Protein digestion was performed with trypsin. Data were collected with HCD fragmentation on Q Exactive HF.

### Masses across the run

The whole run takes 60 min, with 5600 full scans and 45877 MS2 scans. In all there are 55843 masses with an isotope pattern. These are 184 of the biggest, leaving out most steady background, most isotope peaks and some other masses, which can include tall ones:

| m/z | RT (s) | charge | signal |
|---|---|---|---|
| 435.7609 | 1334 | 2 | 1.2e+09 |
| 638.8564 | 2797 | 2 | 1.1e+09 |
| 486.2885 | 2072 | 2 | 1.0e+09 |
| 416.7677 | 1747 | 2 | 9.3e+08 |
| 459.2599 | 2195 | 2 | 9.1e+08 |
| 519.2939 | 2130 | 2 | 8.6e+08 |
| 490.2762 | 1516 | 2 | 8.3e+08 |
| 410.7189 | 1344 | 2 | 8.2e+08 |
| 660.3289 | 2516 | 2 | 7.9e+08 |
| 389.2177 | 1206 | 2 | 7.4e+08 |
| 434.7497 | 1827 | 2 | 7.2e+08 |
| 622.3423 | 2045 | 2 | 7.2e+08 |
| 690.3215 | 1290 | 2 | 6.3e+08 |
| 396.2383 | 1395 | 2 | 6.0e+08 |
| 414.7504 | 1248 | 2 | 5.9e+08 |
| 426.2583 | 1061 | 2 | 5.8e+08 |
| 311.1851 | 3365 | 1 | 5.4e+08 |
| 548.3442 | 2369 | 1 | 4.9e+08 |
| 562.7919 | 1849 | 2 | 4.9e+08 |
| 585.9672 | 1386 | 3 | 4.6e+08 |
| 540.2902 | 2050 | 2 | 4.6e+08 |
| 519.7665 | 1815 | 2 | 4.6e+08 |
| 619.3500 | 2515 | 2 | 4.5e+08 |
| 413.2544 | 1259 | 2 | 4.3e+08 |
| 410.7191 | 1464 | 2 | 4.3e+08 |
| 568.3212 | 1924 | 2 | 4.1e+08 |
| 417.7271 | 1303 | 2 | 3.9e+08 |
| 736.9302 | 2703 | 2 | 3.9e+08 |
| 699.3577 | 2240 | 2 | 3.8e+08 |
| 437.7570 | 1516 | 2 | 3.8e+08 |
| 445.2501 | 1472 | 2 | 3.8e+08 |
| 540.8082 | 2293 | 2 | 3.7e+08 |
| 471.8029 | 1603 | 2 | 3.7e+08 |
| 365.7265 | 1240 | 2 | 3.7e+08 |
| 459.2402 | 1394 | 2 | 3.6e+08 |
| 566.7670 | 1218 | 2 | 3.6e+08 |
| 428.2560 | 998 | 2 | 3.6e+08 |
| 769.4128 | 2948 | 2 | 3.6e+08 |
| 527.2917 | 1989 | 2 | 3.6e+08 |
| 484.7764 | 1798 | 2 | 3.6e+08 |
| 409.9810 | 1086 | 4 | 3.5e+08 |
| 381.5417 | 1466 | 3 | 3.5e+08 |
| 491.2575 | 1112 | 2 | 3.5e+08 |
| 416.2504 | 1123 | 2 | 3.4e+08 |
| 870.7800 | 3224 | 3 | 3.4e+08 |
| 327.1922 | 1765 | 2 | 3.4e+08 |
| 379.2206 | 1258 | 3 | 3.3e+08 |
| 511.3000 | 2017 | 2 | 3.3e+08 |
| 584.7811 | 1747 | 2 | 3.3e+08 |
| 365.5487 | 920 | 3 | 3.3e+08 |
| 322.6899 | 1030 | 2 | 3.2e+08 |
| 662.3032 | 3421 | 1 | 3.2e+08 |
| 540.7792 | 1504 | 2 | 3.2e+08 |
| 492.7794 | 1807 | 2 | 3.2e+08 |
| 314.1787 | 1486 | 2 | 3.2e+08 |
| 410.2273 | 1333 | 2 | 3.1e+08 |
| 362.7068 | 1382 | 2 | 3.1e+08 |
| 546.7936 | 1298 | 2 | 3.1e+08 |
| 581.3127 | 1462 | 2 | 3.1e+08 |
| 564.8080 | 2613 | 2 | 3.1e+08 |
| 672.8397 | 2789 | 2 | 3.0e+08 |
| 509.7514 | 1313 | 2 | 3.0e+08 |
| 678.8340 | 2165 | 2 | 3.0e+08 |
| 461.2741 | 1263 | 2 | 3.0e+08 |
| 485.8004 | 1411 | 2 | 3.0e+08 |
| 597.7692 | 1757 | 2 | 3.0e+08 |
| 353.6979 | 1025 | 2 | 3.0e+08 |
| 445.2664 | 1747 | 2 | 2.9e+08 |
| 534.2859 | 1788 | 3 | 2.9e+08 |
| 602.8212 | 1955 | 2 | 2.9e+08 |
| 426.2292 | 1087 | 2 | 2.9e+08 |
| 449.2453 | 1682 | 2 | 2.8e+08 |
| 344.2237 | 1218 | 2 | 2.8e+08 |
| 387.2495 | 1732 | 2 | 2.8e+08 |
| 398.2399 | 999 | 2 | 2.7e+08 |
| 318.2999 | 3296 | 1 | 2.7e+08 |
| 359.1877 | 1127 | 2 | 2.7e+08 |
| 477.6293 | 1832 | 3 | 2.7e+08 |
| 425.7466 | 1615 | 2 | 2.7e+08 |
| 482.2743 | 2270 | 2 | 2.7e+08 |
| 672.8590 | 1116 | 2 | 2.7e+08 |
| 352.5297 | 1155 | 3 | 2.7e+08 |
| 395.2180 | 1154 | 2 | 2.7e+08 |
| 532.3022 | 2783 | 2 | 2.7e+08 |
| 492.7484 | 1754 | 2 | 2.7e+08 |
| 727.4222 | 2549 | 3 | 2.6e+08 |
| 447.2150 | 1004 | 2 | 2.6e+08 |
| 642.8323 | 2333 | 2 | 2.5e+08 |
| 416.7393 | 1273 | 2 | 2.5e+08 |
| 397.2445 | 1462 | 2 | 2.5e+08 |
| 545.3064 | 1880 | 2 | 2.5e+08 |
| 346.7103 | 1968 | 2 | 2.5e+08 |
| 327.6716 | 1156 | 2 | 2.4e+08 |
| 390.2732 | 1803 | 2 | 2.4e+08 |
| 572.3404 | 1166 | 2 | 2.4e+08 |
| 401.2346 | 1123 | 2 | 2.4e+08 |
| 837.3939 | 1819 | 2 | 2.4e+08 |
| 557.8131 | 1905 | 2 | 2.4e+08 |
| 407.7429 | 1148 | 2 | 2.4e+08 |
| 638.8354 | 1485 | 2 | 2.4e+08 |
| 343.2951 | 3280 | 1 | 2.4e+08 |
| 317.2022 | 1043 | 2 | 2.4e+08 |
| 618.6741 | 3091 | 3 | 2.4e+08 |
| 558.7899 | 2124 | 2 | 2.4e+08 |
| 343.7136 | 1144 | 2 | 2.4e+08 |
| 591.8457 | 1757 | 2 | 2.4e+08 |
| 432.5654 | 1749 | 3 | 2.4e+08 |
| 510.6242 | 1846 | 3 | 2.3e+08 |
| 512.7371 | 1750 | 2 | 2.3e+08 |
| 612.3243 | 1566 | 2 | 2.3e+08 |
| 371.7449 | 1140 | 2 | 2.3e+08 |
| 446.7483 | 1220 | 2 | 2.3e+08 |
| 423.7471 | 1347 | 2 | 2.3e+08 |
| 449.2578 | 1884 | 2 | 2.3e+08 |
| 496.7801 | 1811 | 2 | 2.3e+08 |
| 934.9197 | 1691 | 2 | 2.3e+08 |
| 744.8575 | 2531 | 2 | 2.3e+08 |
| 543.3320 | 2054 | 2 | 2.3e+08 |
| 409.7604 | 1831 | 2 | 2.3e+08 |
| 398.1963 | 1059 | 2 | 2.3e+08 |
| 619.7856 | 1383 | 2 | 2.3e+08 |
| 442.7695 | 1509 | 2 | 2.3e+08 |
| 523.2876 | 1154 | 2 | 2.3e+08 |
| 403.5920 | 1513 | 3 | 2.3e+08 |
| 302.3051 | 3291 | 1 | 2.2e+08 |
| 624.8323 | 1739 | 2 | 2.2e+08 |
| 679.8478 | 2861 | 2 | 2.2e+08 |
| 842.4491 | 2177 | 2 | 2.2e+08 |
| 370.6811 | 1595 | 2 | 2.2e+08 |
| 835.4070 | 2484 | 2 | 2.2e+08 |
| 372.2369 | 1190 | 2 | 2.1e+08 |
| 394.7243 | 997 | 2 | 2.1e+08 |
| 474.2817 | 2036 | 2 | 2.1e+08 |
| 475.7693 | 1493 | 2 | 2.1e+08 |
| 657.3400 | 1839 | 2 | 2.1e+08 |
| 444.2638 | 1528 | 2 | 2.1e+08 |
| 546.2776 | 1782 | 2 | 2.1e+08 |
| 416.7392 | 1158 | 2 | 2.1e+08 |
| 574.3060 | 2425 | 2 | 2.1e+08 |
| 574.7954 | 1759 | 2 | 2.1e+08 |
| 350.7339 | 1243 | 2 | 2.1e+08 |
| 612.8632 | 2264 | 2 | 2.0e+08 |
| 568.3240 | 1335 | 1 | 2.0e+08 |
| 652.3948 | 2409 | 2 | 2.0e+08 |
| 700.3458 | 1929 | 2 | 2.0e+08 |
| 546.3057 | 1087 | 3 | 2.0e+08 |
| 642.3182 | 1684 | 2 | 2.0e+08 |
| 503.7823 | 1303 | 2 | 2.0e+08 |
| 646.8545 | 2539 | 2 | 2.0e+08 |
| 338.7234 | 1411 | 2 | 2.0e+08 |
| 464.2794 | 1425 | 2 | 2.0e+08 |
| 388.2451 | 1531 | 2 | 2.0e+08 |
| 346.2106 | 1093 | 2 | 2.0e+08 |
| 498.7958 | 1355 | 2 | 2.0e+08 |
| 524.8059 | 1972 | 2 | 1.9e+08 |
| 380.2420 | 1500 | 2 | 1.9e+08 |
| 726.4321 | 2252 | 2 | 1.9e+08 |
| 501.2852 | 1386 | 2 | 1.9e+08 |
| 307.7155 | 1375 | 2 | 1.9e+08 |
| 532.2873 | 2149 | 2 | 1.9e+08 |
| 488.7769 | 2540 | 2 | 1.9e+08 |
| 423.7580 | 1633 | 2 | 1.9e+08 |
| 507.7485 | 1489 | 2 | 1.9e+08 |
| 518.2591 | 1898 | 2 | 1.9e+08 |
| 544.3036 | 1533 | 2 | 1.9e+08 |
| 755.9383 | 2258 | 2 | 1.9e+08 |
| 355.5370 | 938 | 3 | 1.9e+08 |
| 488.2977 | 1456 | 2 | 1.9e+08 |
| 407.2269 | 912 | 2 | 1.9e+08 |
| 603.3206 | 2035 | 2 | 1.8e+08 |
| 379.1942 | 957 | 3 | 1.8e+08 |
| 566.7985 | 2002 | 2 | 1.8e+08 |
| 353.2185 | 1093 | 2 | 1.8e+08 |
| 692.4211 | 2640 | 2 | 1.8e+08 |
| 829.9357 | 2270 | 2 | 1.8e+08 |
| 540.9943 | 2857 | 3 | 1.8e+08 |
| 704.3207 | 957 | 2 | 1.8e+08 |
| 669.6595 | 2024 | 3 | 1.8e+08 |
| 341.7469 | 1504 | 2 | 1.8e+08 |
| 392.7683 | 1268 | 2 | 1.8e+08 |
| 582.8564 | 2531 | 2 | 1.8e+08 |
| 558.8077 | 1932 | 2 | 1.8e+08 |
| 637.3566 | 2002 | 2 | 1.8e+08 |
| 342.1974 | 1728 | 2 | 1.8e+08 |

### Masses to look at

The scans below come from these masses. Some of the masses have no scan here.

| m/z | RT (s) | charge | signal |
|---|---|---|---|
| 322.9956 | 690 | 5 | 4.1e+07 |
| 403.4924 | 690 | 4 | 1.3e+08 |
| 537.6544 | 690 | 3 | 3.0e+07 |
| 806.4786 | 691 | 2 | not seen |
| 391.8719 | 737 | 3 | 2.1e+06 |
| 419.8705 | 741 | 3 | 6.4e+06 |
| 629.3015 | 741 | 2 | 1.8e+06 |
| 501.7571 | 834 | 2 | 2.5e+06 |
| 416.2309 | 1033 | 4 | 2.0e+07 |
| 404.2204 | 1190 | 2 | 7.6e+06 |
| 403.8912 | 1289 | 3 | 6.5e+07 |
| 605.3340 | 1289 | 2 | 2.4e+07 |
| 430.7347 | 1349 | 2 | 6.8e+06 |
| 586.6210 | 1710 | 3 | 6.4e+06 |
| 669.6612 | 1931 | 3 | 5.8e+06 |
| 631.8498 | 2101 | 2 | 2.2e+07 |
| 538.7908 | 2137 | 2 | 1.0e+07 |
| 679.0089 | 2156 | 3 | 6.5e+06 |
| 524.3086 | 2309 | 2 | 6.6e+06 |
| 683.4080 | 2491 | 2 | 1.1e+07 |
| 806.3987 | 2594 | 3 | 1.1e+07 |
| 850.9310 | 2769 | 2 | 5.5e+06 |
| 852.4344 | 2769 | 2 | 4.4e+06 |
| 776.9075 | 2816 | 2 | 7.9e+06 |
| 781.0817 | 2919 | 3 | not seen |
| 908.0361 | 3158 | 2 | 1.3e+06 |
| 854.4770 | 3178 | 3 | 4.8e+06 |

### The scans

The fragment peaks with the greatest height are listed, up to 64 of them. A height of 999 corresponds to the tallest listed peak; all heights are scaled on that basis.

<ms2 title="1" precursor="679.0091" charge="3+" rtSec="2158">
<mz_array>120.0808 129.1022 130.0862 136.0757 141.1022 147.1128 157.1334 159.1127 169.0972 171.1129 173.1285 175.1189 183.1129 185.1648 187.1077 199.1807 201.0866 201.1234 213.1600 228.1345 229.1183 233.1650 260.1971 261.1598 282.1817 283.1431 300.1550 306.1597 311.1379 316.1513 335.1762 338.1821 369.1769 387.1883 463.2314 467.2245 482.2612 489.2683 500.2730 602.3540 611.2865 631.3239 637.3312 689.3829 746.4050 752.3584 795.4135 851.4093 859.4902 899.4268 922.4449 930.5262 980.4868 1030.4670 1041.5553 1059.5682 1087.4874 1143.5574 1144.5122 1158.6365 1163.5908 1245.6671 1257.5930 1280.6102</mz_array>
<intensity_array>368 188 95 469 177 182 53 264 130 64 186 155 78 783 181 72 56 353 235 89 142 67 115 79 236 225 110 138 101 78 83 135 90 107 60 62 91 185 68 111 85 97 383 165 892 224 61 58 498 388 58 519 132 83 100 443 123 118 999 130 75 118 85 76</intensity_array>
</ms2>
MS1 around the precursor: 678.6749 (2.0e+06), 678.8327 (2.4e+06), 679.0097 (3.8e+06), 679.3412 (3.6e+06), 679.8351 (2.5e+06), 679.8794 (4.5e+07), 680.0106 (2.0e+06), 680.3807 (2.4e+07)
Labelled peaks: y1 +K (147.11); y3 +GM (335.18); y5 +FE (611.29); y7 +AI (795.41); y9 +GQ (980.49); y10 +Y (1143.56); y11 +H (1280.61); b2 +VS (187.11); y1-H2O (129.10); y1-NH3 (130.09); b2-H2O (169.10); a2 (159.11); imm(F) (120.08); imm(Y) (136.08)
Top candidate: VSPANATLHYGQAIFEGMK picked at isotope +1
How sure: 90%
Other candidates: none

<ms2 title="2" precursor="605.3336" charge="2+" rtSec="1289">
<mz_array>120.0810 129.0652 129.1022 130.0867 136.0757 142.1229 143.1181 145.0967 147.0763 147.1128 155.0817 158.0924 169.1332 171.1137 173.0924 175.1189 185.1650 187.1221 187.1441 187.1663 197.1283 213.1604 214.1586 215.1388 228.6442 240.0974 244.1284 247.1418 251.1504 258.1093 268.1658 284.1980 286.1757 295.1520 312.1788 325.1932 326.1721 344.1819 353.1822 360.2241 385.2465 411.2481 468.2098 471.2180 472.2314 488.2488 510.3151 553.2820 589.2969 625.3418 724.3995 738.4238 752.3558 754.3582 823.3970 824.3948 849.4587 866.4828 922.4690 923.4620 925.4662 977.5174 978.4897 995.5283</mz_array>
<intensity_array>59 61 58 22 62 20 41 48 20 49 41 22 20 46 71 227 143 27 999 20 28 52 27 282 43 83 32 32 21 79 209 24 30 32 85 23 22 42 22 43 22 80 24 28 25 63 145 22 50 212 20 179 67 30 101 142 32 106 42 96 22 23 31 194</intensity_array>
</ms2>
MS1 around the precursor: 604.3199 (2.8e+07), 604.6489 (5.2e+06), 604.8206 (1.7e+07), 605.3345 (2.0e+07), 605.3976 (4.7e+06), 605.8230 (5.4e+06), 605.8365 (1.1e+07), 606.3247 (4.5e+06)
Labelled peaks: y1 +R (175.12); y2 +H (312.18); y3 +V (411.25); y4 +V (510.32); y5 +D (625.34); y6 +I (738.42); y7 +Q (866.48); y8 +E (995.53); b2 +TL (215.14); b3 +E (344.18); y1-NH3 (158.09); y2-NH3 (295.15); y7-NH3 (849.46); y8-H2O (977.52); b2-H2O (197.13); b3-H2O (326.17); a2 (187.14); int EQ-H2O (240.10); int EQ (258.11)
Top candidate: TLEQIDVVHR
How sure: 99%
Other candidates: none
Probable second peptide in the scan: ATIVAYTPSER, charge 2, m/z 604.32; its peaks: b2 (173.09); b3 (286.18); b4 (385.25); y4 (488.25); y5 (589.30); y6 (752.36); y7 (823.40); y8 (922.47)

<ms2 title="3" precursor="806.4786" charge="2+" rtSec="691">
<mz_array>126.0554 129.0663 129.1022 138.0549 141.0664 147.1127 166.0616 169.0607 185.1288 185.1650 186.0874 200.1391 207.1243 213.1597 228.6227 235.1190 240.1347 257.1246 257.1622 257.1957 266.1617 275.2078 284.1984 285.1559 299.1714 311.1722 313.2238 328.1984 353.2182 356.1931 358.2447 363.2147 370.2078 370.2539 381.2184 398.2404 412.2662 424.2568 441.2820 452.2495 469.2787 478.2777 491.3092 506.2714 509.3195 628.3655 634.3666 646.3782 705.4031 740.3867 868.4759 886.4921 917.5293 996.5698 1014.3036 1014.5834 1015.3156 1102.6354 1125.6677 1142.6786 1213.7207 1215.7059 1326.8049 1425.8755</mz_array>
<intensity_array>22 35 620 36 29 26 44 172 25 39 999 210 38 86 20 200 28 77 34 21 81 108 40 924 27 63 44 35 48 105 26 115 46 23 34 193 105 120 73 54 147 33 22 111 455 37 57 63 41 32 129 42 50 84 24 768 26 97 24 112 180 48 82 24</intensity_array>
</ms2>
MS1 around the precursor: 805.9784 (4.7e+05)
Labelled peaks: y1 +K (147.11); y2 +K (275.21); y3 +H (412.27); y4 +P (509.32); y5 +H (646.38); y8 +GTI (917.53); y9 +P (1014.58); y10 +K (1142.68); y11 +A (1213.72); y12 +L (1326.80); y13 +V (1425.88); b2 +GQ (186.09); b3 +V (285.16); b4 +L (398.24); b5 +A (469.28); b11 (1102.64); y1-H2O (129.10); y2-H2O (257.20); y4-H2O (491.31); y9-H2O (996.57); b2-NH3 (169.06); b5-NH3 (452.25); a3 (257.16); a5 (441.28); int LA (185.13); int VL-CO (185.17); int AK (200.14); int HP-CO (207.12); int VL (213.16); int HP (235.12); int HK (266.16); int VLA (284.20); int LAK (313.22); int PHK (363.21); int PGTIH (506.27)
Top candidate: GQVLAKPGTIHPHKK picked at isotope +1
How sure: 99%
Other candidates: none

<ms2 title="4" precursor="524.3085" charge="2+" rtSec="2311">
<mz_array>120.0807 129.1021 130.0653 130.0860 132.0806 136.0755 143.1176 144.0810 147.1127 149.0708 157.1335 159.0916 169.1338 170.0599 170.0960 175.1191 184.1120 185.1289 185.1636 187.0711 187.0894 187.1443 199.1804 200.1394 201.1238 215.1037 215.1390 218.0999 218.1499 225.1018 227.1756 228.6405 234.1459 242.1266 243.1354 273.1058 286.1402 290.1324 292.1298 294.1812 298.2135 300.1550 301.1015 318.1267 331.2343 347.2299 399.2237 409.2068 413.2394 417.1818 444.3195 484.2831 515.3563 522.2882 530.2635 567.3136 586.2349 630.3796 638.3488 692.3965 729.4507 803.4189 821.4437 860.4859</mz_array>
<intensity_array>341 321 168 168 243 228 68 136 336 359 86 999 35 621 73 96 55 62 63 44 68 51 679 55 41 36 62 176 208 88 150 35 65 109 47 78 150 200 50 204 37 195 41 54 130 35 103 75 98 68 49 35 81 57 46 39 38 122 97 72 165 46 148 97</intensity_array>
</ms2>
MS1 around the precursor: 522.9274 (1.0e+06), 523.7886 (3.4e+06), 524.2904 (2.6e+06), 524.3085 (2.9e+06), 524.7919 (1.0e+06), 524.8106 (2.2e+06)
Labelled peaks: y1 +K (147.11); y2 +F (294.18); y3 +D (409.21); y4 +L (522.29); y6 +GI (692.40); y7 +E (821.44); b2 +LI (227.18); b4 +EG (413.24); y1-H2O (129.10); y1-NH3 (130.09); a2 (199.18); int IEG (300.16); int GILD (399.22); imm(F) (120.08)
Top candidate: LIEGILDFK
How sure: 99%
Other candidates: none

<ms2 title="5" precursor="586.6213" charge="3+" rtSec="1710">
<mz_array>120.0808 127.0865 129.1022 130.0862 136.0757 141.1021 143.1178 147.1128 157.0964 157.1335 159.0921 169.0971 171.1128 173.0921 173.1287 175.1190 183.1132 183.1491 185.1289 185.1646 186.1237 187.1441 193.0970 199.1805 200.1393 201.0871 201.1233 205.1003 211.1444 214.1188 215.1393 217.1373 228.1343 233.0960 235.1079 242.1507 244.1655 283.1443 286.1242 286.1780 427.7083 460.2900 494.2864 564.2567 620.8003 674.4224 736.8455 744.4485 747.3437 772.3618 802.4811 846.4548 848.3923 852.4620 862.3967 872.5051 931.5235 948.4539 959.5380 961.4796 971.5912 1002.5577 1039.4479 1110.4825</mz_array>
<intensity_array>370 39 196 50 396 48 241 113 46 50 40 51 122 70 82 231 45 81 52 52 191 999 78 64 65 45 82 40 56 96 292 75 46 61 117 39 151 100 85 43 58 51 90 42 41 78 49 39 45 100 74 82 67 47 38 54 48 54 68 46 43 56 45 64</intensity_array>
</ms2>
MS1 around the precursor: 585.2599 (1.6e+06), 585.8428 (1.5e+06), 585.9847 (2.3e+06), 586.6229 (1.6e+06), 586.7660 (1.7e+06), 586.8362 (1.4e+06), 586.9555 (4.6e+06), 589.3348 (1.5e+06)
Labelled peaks: y1 +R (175.12); y3 +YR (494.29); y7++ (427.71); y10++ +ASD (564.26); y11++ +I (620.80); y13++ +TM (736.85); y14++ +A (772.36); b2 +TL (215.14); b3 +A (286.18); y9-NH3 (1039.45); y10-NH3 (1110.48); a2 (187.14); imm(Y) (136.08)
Top candidate: TLATMIASDTSGDYRR
How sure: 90%
Other candidates: none

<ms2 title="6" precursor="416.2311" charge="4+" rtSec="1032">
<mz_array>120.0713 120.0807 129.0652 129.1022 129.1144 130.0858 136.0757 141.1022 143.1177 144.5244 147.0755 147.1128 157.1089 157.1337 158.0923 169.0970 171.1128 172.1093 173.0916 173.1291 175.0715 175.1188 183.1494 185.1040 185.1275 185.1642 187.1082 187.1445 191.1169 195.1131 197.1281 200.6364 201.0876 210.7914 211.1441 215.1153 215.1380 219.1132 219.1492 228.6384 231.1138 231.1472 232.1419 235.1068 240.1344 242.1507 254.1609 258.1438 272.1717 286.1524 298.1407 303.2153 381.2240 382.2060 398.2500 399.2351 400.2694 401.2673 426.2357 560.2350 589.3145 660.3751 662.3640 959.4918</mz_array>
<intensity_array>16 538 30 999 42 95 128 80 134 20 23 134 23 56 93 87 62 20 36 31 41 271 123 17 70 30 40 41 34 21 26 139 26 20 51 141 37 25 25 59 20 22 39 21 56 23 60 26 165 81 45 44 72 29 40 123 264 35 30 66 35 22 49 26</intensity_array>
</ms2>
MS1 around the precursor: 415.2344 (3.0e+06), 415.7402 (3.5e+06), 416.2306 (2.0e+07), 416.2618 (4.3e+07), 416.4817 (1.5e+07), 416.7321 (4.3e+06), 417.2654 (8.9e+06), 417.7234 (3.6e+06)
Labelled peaks: y1 +K (147.11); y2 +R (303.22); y3 +P (400.27); y3++ (200.64); y5 +FD (662.36); y8 +PAE (959.49); y1-H2O (129.10); y1-NH3 (130.09); b2-NH3 (211.14); int PAE (298.14); int AEKP (426.24); int PAEFD (560.24); imm(F) (120.08); imm(R) (129.11)
Top candidate: KVFAEKPAEFDPRK
How sure: 50%
Other candidates: none

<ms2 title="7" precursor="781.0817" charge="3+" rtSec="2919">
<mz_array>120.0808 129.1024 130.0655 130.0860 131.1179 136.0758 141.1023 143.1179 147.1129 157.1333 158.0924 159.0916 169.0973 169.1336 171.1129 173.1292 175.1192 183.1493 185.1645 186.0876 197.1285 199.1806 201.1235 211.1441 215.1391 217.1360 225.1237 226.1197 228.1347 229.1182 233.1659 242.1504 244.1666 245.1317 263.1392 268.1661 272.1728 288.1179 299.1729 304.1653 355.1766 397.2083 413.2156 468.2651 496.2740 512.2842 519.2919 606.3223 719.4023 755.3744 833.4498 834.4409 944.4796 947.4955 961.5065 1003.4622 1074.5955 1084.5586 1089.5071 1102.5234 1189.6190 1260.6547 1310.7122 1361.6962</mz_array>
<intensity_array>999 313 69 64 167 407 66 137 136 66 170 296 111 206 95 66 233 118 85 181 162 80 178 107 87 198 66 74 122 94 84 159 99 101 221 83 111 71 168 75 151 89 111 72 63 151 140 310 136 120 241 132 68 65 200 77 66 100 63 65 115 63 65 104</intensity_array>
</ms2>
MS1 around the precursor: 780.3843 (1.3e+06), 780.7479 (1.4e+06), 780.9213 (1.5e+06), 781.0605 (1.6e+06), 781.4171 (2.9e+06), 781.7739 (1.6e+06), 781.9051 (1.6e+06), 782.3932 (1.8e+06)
Labelled peaks: y1 +R (175.12); y5 (519.29); y6 +S (606.32); y7 +L (719.40); y8 +N (833.45); y9 +Q (961.51); y10 +I (1074.60); y11 +D (1189.62); y12 +A (1260.65); y13 +T (1361.70); b2 +NA (186.09); b3 +L (299.17); b4 +N (413.22); b5 +V (512.28); y9-NH3 (944.48); a2 (158.09); int VPA (268.17); int TAD (288.12); int PAW (355.18); int PAWL (468.27); imm(W) (159.09)
Top candidate: NALNVPAWLTADIQNLSGSVTR picked at isotope +1
How sure: 99%
Other candidates: none

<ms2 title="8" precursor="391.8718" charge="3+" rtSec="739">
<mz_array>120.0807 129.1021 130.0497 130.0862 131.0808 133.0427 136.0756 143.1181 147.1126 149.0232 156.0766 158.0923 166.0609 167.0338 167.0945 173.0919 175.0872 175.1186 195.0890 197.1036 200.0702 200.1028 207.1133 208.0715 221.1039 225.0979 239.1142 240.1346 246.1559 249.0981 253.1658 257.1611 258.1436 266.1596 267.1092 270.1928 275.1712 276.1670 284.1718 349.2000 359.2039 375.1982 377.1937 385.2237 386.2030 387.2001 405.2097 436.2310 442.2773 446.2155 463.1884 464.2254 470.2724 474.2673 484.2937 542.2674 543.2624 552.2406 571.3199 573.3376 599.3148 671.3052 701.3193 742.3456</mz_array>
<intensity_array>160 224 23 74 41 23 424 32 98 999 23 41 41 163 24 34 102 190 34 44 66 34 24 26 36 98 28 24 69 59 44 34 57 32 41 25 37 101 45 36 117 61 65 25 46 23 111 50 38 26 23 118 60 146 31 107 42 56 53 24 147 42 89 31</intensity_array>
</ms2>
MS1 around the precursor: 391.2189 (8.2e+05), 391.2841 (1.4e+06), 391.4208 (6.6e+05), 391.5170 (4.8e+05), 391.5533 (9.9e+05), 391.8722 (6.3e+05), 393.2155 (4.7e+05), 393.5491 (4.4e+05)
Labelled peaks: y1 +K (147.11); y2 +H (284.17); b3 +RGY (377.19); b4 +S (464.23); y1-H2O (129.10); y1-NH3 (130.09); y2-H2O (266.16); b2-NH3 (197.10); b4-H2O (446.22); b5-H2O (543.26); a3 (349.20); a4 (436.23); imm(Y) (136.08)
Top candidate: RGYSPESIHK
How sure: 90%
Other candidates: none

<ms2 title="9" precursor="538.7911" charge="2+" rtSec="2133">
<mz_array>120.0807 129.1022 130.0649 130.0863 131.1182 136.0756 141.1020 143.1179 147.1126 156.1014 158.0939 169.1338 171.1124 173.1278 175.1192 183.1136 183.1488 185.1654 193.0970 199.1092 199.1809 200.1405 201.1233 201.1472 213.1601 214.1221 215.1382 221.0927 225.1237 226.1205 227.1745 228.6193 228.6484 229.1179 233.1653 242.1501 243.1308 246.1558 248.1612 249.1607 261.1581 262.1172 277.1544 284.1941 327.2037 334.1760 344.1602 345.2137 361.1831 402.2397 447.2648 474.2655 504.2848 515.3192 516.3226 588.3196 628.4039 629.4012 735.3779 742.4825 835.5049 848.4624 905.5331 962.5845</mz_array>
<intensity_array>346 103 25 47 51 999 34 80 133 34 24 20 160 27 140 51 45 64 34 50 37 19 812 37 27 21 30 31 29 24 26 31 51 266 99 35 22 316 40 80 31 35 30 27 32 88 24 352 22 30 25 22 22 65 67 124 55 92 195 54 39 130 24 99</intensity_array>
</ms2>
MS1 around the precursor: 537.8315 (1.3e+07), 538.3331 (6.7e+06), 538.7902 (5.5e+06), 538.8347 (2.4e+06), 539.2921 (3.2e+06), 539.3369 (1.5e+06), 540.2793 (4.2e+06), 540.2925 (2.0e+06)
Labelled peaks: y1 +R (175.12); y2 +A (246.16); y3 +D (361.18); y4 +I (474.27); y6 +FN (735.38); y7 +L (848.46); b2 +DI (229.12); y1-NH3 (158.09); y3-NH3 (344.16); a2 (201.12); imm(F) (120.08)
Top candidate: DILFNIDAR
How sure: 99%
Other candidates: none
Probable second peptide in the scan: IGYLLGLPTK, charge 2, m/z 537.83; its peaks: y1 (147.11); b2 (171.11); y2 (248.16); b3 (334.18); y3 (345.21); y5 (515.32); y6 (628.40)

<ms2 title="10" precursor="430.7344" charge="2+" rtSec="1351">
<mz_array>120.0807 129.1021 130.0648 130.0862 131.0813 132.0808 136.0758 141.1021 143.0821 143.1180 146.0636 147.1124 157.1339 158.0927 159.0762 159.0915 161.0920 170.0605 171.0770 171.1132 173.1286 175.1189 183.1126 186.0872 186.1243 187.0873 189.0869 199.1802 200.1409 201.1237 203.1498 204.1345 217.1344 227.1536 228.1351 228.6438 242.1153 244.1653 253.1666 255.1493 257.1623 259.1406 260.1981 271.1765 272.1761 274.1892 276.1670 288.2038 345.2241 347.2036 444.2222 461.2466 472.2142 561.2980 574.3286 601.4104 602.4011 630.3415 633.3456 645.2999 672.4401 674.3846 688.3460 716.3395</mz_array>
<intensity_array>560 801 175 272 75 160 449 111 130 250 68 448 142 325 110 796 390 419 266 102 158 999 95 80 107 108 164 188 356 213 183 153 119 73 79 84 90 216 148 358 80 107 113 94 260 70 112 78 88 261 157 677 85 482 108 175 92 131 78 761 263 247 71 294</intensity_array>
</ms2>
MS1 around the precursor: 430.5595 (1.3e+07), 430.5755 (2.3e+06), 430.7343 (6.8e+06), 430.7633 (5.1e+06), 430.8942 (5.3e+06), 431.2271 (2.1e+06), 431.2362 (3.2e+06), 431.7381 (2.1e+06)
Labelled peaks: y1 +R (175.12); y2 +V (274.19); y3 +A (345.22); y5 +SE (561.30); y6 +L (674.38); y1-NH3 (158.09); y2-NH3 (257.16); a2 (272.18); imm(W) (159.09)
Top candidate: WLSEAVR
How sure: 98%
Other candidates: none

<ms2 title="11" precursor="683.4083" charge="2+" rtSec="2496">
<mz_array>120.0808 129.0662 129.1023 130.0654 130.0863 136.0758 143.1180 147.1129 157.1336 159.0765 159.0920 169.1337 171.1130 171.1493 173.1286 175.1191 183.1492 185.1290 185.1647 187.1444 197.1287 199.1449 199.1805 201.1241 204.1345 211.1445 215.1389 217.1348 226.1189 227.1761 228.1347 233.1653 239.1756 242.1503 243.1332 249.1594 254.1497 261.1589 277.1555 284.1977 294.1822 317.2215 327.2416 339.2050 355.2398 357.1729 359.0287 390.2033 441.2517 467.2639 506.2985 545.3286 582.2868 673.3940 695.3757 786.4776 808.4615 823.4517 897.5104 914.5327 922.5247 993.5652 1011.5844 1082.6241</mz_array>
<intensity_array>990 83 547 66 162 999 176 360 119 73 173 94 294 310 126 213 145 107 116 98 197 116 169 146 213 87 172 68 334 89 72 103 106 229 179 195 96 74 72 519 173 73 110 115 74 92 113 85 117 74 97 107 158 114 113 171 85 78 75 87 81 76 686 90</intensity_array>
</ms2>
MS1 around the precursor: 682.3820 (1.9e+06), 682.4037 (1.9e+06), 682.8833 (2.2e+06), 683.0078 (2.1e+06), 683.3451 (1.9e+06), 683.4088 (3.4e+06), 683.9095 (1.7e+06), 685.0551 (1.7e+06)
Labelled peaks: y1 +K (147.11); y2 +G (204.13); y3 +L (317.22); y5 +DL (545.33); y6 +Q (673.39); y7 +I (786.48); y8 +Q (914.53); y9 +P (1011.58); y9++ (506.30); y10 +A (1082.62); b2 +LG (171.11); b3 +L (284.20); b4 +A (355.24); y1-H2O (129.10); y1-NH3 (130.09); y8-NH3 (897.51); y9-H2O (993.57); a2 (143.12); a4 (327.24); int GLA (242.15); int PQI (339.21); int PQIQ (467.26); int PQIQD (582.29); int PQIQDL (695.38)
Top candidate: LGLAPQIQDLLGK
How sure: 99%
Other candidates: none

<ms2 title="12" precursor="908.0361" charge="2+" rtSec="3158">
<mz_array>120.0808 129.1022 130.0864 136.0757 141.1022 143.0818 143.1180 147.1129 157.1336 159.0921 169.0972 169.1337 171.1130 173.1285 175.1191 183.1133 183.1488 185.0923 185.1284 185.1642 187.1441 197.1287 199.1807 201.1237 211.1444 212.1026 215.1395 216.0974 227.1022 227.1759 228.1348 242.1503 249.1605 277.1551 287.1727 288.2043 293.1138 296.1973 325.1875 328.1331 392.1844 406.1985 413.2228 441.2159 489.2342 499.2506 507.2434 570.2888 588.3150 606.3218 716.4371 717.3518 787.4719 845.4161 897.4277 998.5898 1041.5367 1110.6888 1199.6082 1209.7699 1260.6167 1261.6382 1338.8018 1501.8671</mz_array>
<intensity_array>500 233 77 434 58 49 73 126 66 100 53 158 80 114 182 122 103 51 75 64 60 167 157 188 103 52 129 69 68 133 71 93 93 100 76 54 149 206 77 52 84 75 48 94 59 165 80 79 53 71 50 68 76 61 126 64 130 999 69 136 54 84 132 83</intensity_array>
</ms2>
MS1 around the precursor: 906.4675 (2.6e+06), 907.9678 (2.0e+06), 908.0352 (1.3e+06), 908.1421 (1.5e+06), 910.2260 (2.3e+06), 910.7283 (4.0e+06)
Labelled peaks: y1 +R (175.12); y2 +I (288.20); y6 (716.44); y7 +A (787.47); y10 +PLL (1110.69); y11 +V (1209.77); y12 +E (1338.80); y13 +Y (1501.87); b2 +VT (201.12); b5 +LYE (606.32); b2-H2O (183.11); b3-H2O (296.20); a2 (173.13); int YEV (392.18); int LYE (406.20); int YEVP (489.23); int TLYE (507.24); imm(Y) (136.08)
Top candidate: VTLYEVPLLAIVSEIR
How sure: 99%
Other candidates: none

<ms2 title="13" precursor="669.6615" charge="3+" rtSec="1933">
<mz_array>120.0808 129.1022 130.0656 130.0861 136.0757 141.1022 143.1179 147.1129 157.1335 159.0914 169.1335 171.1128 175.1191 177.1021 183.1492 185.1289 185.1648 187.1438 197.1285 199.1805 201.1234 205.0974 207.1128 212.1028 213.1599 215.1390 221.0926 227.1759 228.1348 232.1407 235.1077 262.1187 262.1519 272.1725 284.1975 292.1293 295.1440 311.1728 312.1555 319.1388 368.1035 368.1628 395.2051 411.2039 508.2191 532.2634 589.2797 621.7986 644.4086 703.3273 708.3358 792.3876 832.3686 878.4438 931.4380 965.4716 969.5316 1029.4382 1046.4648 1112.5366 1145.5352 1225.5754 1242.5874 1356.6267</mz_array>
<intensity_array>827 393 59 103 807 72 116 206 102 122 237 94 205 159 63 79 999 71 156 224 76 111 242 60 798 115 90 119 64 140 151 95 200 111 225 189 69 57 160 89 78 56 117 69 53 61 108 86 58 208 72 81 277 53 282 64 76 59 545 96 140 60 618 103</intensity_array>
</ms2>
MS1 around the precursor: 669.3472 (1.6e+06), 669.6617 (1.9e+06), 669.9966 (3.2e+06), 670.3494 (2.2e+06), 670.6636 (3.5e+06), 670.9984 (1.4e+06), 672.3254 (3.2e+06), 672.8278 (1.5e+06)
Labelled peaks: y1 +R (175.12); y2 +G (232.14); y3 +Y (395.21); y4 +H (532.26); y5 +G (589.28); y5++ (295.14); y6 +N (703.33); y7 +E (832.37); y8 +V (931.44); y9 +D (1046.46); y10 +V (1145.54); y11 +P (1242.59); y11++ (621.80); y12 +N (1356.63); b2 +VL (213.16); b3 +A (284.20); y9-NH3 (1029.44); a2 (185.16); int LA-CO (157.13); int PV-CO (169.13); int GF-CO (177.10); int LA (185.13); int PV (197.13); int GF (205.10); int AY-CO (207.11); int NP (212.10); int YG (221.09); int AY (235.11); int FN (262.12); int AYG (292.13); int NPV (311.17); int PVD (312.16); int GFN (319.14); int YGF (368.16); imm(F) (120.08); imm(Y) (136.08)
Top candidate: VLAYGFNPVDVENGHYGR
How sure: 99%
Other candidates: none

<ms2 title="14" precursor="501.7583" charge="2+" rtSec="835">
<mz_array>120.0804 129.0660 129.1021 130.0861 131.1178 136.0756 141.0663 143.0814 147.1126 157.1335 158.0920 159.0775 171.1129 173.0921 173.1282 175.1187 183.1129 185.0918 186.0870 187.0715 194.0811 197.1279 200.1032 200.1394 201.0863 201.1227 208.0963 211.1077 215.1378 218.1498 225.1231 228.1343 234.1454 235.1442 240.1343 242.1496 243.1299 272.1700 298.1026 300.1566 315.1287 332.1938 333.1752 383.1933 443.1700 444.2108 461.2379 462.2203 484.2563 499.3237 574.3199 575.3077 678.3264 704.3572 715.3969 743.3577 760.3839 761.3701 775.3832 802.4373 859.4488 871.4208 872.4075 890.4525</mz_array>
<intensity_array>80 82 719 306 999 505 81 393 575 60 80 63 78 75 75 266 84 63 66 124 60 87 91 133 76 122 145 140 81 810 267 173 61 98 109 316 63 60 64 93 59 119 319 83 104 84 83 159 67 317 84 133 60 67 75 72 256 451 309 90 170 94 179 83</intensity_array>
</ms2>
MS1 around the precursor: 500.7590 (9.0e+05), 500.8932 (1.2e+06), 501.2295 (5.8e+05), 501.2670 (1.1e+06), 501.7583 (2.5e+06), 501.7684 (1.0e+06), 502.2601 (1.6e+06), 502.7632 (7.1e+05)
Labelled peaks: y1 +K (147.11); y2 +A (218.15); y3 +N[Deamidated] (333.18); y4 +E (462.22); y5 +I (575.31); y6 +E (704.36); y7 +G (761.37); b2 +LQ (242.15); y1-H2O (129.10); y1-NH3 (130.09); y2-H2O (200.14); y2-NH3 (201.12); y4-H2O (444.21); y7-H2O (743.36); y8-H2O (871.42); y8-NH3 (872.41); b2-NH3 (225.12); int GEI (300.16); int QGE (315.13)
Top candidate: LQGEIEN[Deamidated]AK
How sure: 99%
Other candidates: none

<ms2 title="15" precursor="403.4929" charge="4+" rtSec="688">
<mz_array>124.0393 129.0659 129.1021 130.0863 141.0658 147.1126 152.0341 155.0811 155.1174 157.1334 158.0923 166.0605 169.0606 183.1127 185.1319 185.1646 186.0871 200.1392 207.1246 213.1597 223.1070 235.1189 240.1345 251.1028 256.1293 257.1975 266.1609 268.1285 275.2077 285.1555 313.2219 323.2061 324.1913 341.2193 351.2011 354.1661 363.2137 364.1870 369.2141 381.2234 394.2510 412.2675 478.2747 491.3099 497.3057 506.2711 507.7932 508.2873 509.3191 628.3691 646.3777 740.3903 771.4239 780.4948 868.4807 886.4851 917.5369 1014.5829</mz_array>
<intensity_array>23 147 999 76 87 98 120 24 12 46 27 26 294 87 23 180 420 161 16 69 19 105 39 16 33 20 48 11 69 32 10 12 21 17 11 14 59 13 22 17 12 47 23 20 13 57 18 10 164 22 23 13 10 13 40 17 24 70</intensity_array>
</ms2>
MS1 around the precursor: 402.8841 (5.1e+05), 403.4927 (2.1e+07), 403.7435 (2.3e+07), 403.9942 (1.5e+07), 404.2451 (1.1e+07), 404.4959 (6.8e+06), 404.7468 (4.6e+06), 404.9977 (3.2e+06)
Labelled peaks: y1 +K (147.11); y2 +K (275.21); y3 +H (412.27); y4 +P (509.32); y5 +H (646.38); y8 +GTI (917.54); y9 +P (1014.58); y9++ (507.79); b2 +GQ (186.09); b3 +V (285.16); y1-H2O (129.10); y1-NH3 (130.09); y2-H2O (257.20); y4-H2O (491.31); b2-NH3 (169.06); b3-NH3 (268.13); a2 (158.09); int PGT (256.13); int LAK (313.22); int QVL (341.22); int PHK (363.21); int PGTI (369.21); int PGTIH (506.27)
Top candidate: GQVLAKPGTIHPHKK
How sure: 99%
Other candidates: none

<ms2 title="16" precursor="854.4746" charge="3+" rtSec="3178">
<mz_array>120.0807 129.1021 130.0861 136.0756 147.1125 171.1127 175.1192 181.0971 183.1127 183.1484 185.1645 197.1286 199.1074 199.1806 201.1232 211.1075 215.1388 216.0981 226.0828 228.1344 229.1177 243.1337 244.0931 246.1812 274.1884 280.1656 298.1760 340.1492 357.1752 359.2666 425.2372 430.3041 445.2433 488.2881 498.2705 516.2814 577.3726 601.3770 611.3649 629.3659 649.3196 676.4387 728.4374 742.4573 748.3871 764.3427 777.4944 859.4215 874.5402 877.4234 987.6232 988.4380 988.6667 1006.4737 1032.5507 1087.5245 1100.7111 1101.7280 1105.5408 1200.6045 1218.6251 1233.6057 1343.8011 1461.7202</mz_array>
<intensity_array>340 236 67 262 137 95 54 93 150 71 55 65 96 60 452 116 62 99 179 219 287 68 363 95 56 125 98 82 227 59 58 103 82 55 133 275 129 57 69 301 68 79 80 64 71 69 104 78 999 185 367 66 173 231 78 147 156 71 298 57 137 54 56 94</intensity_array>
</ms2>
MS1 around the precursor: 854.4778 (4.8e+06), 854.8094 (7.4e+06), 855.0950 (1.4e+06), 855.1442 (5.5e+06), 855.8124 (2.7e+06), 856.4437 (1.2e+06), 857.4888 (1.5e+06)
Labelled peaks: y1 +K (147.11); y2 +V (246.18); y3 +I (359.27); y4 +A (430.30); y5 +F (577.37); y6 +V (676.44); y7 +T (777.49); y8 +P (874.54); y9 +L (987.62); y10 +I (1100.71); y12 +NE (1343.80); b2 +EV (229.12); b6 (748.39); b7 +E (877.42); b8 +E (1006.47); b9 +V (1105.54); b10 +L (1218.63); b12 +NE (1461.72); y1-H2O (129.10); y1-NH3 (130.09); b2-H2O (211.11); b7-H2O (859.42); b9-H2O (1087.52); b10-H2O (1200.60); a2 (201.12); int PT-CO (171.11); int PT-H2O (181.10); int PT (199.11); int EI-CO (215.14); int NE-CO (216.10); int NE-H2O (226.08); int LN (228.13); int EI (243.13); int NE (244.09); int PTV-H2O (280.17); int PTV (298.18); int LNE (357.18); int PTVF (445.24); int PTVFA (516.28); int PTVFAI (629.37); imm(F) (120.08); imm(Y) (136.08)
Top candidate: EVLDKYEEVLNEILPTVFAIVK
How sure: 99%
Other candidates: none

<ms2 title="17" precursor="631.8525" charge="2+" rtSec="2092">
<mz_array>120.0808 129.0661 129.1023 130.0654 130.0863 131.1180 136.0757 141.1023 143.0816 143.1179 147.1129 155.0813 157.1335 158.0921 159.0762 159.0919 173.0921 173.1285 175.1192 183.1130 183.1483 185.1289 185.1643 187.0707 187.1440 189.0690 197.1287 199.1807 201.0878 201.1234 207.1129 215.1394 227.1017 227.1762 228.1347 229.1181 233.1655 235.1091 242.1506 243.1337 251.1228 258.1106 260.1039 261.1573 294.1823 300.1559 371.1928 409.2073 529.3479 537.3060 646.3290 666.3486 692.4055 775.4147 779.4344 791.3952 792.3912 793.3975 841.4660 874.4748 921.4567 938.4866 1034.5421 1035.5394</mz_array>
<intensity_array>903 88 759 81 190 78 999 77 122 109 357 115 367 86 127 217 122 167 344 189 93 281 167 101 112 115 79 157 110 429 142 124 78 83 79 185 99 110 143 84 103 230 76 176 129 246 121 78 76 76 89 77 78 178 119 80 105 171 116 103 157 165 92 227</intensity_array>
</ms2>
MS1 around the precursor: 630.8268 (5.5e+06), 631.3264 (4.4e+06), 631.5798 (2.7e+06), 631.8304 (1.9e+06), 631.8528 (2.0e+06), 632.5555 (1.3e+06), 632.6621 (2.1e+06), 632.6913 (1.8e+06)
Labelled peaks: y1 +K (147.11); y2 +N (261.16); y4 +YI (537.31); y5 +E (666.35); y6 +I (779.43); b2 +IA (185.13); b3 +D (300.16); b4 +A (371.19); y1-H2O (129.10); y1-NH3 (130.09); a2 (157.13); int ADA (258.11); imm(Y) (136.08)
Top candidate: IADAIIEYINK
How sure: 99%
Other candidates: none

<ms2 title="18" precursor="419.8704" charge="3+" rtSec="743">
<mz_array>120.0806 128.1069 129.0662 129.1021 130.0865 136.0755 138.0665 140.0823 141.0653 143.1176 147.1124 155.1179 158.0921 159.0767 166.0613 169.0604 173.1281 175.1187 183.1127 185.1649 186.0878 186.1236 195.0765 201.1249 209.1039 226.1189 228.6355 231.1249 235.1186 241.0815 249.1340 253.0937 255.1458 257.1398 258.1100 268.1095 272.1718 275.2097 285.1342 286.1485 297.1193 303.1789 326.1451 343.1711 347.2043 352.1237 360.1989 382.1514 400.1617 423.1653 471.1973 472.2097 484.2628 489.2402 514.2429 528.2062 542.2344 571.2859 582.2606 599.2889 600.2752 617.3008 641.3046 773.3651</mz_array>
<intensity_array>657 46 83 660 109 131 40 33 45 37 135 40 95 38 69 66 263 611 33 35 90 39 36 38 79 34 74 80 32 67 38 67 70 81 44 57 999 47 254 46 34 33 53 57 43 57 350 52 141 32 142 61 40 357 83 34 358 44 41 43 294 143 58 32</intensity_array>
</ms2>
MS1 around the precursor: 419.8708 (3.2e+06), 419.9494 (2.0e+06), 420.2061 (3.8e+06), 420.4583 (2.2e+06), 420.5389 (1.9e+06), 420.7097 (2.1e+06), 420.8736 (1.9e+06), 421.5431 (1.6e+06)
Labelled peaks: y1 +R (175.12); y2 +Q (303.18); y3 +G (360.20); y4 +E (489.24); y5 +Q (617.30); b2 +FH (285.13); b3 +D (400.16); b4 +A (471.20); b5 +A (542.23); b6 +V (641.30); y1-NH3 (158.09); y2-NH3 (286.15); y3-NH3 (343.17); y4-NH3 (472.21); y5-H2O (599.29); y5-NH3 (600.28); b3-H2O (382.15); a2 (257.14); a5 (514.24); int GQ (186.09); int HD (253.09); int QE (258.11); imm(F) (120.08)
Top candidate: FHDAAVQEGQR
How sure: 99%
Other candidates: none

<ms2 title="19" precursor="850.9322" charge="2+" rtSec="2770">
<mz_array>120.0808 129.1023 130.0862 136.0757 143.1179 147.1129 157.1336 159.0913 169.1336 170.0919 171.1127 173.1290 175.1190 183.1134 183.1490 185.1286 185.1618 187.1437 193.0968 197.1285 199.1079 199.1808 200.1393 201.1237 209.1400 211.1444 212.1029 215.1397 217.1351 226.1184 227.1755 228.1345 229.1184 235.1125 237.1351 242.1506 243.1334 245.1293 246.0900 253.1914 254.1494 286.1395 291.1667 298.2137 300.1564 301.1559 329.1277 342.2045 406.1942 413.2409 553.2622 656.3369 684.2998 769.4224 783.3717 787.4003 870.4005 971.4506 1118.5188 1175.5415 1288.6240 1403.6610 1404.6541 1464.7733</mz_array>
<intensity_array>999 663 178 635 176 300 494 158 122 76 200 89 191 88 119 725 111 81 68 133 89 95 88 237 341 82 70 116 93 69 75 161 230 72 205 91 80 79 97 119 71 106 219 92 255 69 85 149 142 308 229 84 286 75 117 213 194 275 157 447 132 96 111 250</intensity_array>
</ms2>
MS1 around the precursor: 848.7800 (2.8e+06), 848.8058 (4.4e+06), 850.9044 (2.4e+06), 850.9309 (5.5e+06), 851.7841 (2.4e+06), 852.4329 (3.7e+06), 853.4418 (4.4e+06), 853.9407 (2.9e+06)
Labelled peaks: y1 +K (147.11); y3 +GS (291.17); y4 +D (406.19); y5 +F (553.26); y6 +M (684.30); y7 +V (783.37); y8 +S (870.40); y9 +T (971.45); y10 +F (1118.52); y11 +G (1175.54); y12 +L (1288.62); y13 +D (1403.66); b2 +LA (185.13); b3 +L (298.21); b4 +D (413.24); y1-H2O (129.10); y1-NH3 (130.09); a2 (157.13); int LG-CO (143.12); int LG (171.11); int LD-CO (201.12); int LD (229.12); int DLG (286.14); int ALD (300.16); int LDL (342.20); imm(F) (120.08); y13 M+1 (1404.65)
Top candidate: LALDLGFTSVMFDGSK
How sure: 99%
Other candidates: none

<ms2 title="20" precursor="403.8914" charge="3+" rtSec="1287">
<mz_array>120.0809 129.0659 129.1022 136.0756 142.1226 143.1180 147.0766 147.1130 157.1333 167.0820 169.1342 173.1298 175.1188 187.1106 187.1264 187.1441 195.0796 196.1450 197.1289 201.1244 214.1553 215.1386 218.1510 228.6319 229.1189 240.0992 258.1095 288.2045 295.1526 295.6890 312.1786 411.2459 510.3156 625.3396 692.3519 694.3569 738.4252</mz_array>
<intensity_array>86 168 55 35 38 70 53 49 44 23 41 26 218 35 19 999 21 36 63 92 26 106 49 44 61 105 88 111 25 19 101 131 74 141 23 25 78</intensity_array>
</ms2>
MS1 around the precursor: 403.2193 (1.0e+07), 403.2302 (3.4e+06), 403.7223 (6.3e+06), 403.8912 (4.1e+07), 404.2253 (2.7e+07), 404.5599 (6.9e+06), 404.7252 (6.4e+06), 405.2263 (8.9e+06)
The same neutral mass as scan 2, at another charge and at about the same time. Shared peaks include scan 2's b2, y1, y2, y3, y4, y5 and y6.
Labelled peaks: y1 +R (175.12); y2 +H (312.18); y3 +V (411.25); y4 +V (510.32); y5 +D (625.34); y6 +I (738.43); b2 +TL (215.14); y2-NH3 (295.15); b2-H2O (197.13); a2 (187.14); int ID-CO (201.12); int ID (229.12); int EQ-H2O (240.10); int EQ (258.11)
Top candidate: TLEQIDVVHR
How sure: 99%
Other candidates: none

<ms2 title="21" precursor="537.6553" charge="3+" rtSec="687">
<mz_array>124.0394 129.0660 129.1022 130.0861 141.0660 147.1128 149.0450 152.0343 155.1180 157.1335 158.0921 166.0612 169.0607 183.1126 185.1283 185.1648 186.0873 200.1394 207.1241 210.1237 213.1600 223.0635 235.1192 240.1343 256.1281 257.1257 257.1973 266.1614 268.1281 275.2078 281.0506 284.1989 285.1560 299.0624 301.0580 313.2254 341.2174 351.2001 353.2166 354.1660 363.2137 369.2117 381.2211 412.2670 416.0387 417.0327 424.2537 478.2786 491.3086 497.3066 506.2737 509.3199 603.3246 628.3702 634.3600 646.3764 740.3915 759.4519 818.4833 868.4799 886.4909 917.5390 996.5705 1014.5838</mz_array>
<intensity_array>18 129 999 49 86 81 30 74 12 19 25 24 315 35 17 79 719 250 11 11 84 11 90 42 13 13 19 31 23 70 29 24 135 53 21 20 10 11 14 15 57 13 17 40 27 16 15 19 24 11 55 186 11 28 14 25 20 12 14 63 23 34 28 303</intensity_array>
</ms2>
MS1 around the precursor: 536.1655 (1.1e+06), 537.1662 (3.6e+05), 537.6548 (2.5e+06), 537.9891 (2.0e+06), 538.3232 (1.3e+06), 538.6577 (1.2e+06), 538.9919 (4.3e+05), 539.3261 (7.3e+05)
Same neutral mass as scan 15, at another charge and at about the same time. Recurring here: that scan's b3, y1, y2, y3, y4, y5, y8 and y9.
Labelled peaks: y1 +K (147.11); y2 +K (275.21); y3 +H (412.27); y4 +P (509.32); y5 +H (646.38); y8 +GTI (917.54); y9 +P (1014.58); b2 +GQ (186.09); b3 +V (285.16); y1-H2O (129.10); y1-NH3 (130.09); y2-H2O (257.20); y4-H2O (491.31); y9-H2O (996.57); b2-NH3 (169.06); b3-NH3 (268.13); a2 (158.09); int LA-CO (157.13); int LA (185.13); int VL-CO (185.16); int AK (200.14); int HP-CO (207.12); int VL (213.16); int HP (235.12); int PGT (256.13); int HK (266.16); int VLA (284.20); int LAK (313.23); int QVL (341.22); int PHK (363.21); int PGTI (369.21); int PGTIH (506.27); int PGTIHP (603.32)
Top candidate: GQVLAKPGTIHPHKK
How sure: 99%
Other candidates: none

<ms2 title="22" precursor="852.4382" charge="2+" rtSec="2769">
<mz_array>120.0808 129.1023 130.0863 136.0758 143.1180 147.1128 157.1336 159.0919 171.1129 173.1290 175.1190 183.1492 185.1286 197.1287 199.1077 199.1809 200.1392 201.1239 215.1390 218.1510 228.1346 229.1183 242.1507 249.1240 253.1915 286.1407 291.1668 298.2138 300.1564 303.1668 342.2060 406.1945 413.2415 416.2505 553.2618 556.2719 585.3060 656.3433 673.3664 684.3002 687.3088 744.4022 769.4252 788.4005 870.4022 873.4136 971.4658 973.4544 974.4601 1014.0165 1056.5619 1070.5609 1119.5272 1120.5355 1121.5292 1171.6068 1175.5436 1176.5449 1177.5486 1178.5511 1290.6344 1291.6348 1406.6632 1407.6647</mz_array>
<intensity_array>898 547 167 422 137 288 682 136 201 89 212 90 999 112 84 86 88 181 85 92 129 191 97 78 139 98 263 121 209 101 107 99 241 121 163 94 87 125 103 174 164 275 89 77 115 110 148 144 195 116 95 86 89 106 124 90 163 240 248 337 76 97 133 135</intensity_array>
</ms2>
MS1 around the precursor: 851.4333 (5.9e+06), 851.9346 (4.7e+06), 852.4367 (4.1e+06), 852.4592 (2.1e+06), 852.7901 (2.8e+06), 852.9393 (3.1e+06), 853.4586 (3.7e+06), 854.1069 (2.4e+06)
Labelled peaks: y1 +K (147.11); y3 +GS (291.17); y4 +D (406.19); y5 +F (553.26); y6 +M (684.30); y8 +SV (870.40); y11 +GFT (1175.54); b2 +LA (185.13); b3 +L (298.21); b4 +D (413.24); y1-H2O (129.10); y1-NH3 (130.09); a2 (157.13); int DLG (286.14); int ALD (300.16); int LDL (342.21); imm(F) (120.08); y11 M+1 (1176.54); y11 M+2 (1177.55); y11 M+3 (1178.55)
Top candidate: LALDLGFTSVMFDGSK picked at isotope +3
How sure: 99%
Other candidates: none

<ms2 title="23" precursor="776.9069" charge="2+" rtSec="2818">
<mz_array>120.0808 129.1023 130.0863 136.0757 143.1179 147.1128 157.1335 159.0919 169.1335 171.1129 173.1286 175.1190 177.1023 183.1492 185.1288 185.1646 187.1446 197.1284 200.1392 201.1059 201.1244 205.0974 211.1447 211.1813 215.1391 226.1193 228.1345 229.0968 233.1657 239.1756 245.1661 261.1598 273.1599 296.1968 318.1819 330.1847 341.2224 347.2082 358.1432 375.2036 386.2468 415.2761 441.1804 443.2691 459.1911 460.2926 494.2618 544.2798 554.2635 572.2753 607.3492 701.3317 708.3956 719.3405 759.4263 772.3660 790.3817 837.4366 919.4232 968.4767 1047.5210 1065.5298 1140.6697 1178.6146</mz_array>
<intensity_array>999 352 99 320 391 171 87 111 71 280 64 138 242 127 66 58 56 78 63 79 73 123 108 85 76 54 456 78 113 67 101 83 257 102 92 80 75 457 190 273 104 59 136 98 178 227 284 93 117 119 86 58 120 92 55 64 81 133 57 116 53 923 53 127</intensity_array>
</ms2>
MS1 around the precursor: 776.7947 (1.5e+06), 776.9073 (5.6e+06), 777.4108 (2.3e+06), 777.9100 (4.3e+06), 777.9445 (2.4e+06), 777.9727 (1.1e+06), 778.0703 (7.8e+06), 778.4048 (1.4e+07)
Labelled peaks: y1 +K (147.11); y4 +FAE (494.26); y5 +I (607.35); y6 +T (708.40); y7 +E (837.44); y8 +M (968.48); y9 +P (1065.53); y10 +L (1178.61); b2 +GL (171.11); b3 +G (228.13); b4 +F (375.20); y1-H2O (129.10); y1-NH3 (130.09); y9-H2O (1047.52); a2 (143.12); a3 (200.14); a4 (347.21); int GF-CO (177.10); int LP-CO (183.15); int TI-CO (187.14); int TI-H2O (197.13); int GF (205.10); int LP (211.14); int TI (215.14); int FL-CO (233.17); int FL (261.16); int LGF (318.18); int PME (358.14); int PMET (459.19); int PMETI (572.28); int PMETIF (719.34); imm(F) (120.08)
Top candidate: GLGFLPMETIFAEK
How sure: 99%
Other candidates: none

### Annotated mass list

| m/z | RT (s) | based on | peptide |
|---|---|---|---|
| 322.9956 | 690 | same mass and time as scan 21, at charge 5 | GQVLAKPGTIHPHKK |
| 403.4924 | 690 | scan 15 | GQVLAKPGTIHPHKK |
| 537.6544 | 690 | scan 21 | GQVLAKPGTIHPHKK |
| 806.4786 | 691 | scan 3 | GQVLAKPGTIHPHKK picked at isotope +1 |
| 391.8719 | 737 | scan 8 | RGYSPESIHK |
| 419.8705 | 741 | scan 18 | FHDAAVQEGQR |
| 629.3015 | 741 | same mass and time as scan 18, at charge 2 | FHDAAVQEGQR |
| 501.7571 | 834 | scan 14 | LQGEIEN[Deamidated]AK |
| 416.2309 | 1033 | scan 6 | KVFAEKPAEFDPRK (uncertain) |
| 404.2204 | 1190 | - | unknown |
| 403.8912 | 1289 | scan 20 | TLEQIDVVHR |
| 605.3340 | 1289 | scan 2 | TLEQIDVVHR |
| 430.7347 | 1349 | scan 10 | WLSEAVR |
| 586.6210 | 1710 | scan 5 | TLATMIASDTSGDYRR |
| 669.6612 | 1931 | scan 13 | VLAYGFNPVDVENGHYGR |
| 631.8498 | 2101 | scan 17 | IADAIIEYINK |
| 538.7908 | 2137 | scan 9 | DILFNIDAR |
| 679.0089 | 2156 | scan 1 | VSPANATLHYGQAIFEGMK picked at isotope +1 |
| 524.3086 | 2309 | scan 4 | LIEGILDFK |
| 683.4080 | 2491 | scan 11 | LGLAPQIQDLLGK |
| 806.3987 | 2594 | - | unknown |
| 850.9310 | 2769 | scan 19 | LALDLGFTSVMFDGSK |
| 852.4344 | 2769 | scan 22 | LALDLGFTSVMFDGSK picked at isotope +3 |
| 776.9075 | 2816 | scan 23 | GLGFLPMETIFAEK |
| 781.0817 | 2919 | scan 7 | NALNVPAWLTADIQNLSGSVTR picked at isotope +1 |
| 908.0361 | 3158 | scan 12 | VTLYEVPLLAIVSEIR |
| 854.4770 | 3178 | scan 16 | EVLDKYEEVLNEILPTVFAIVK |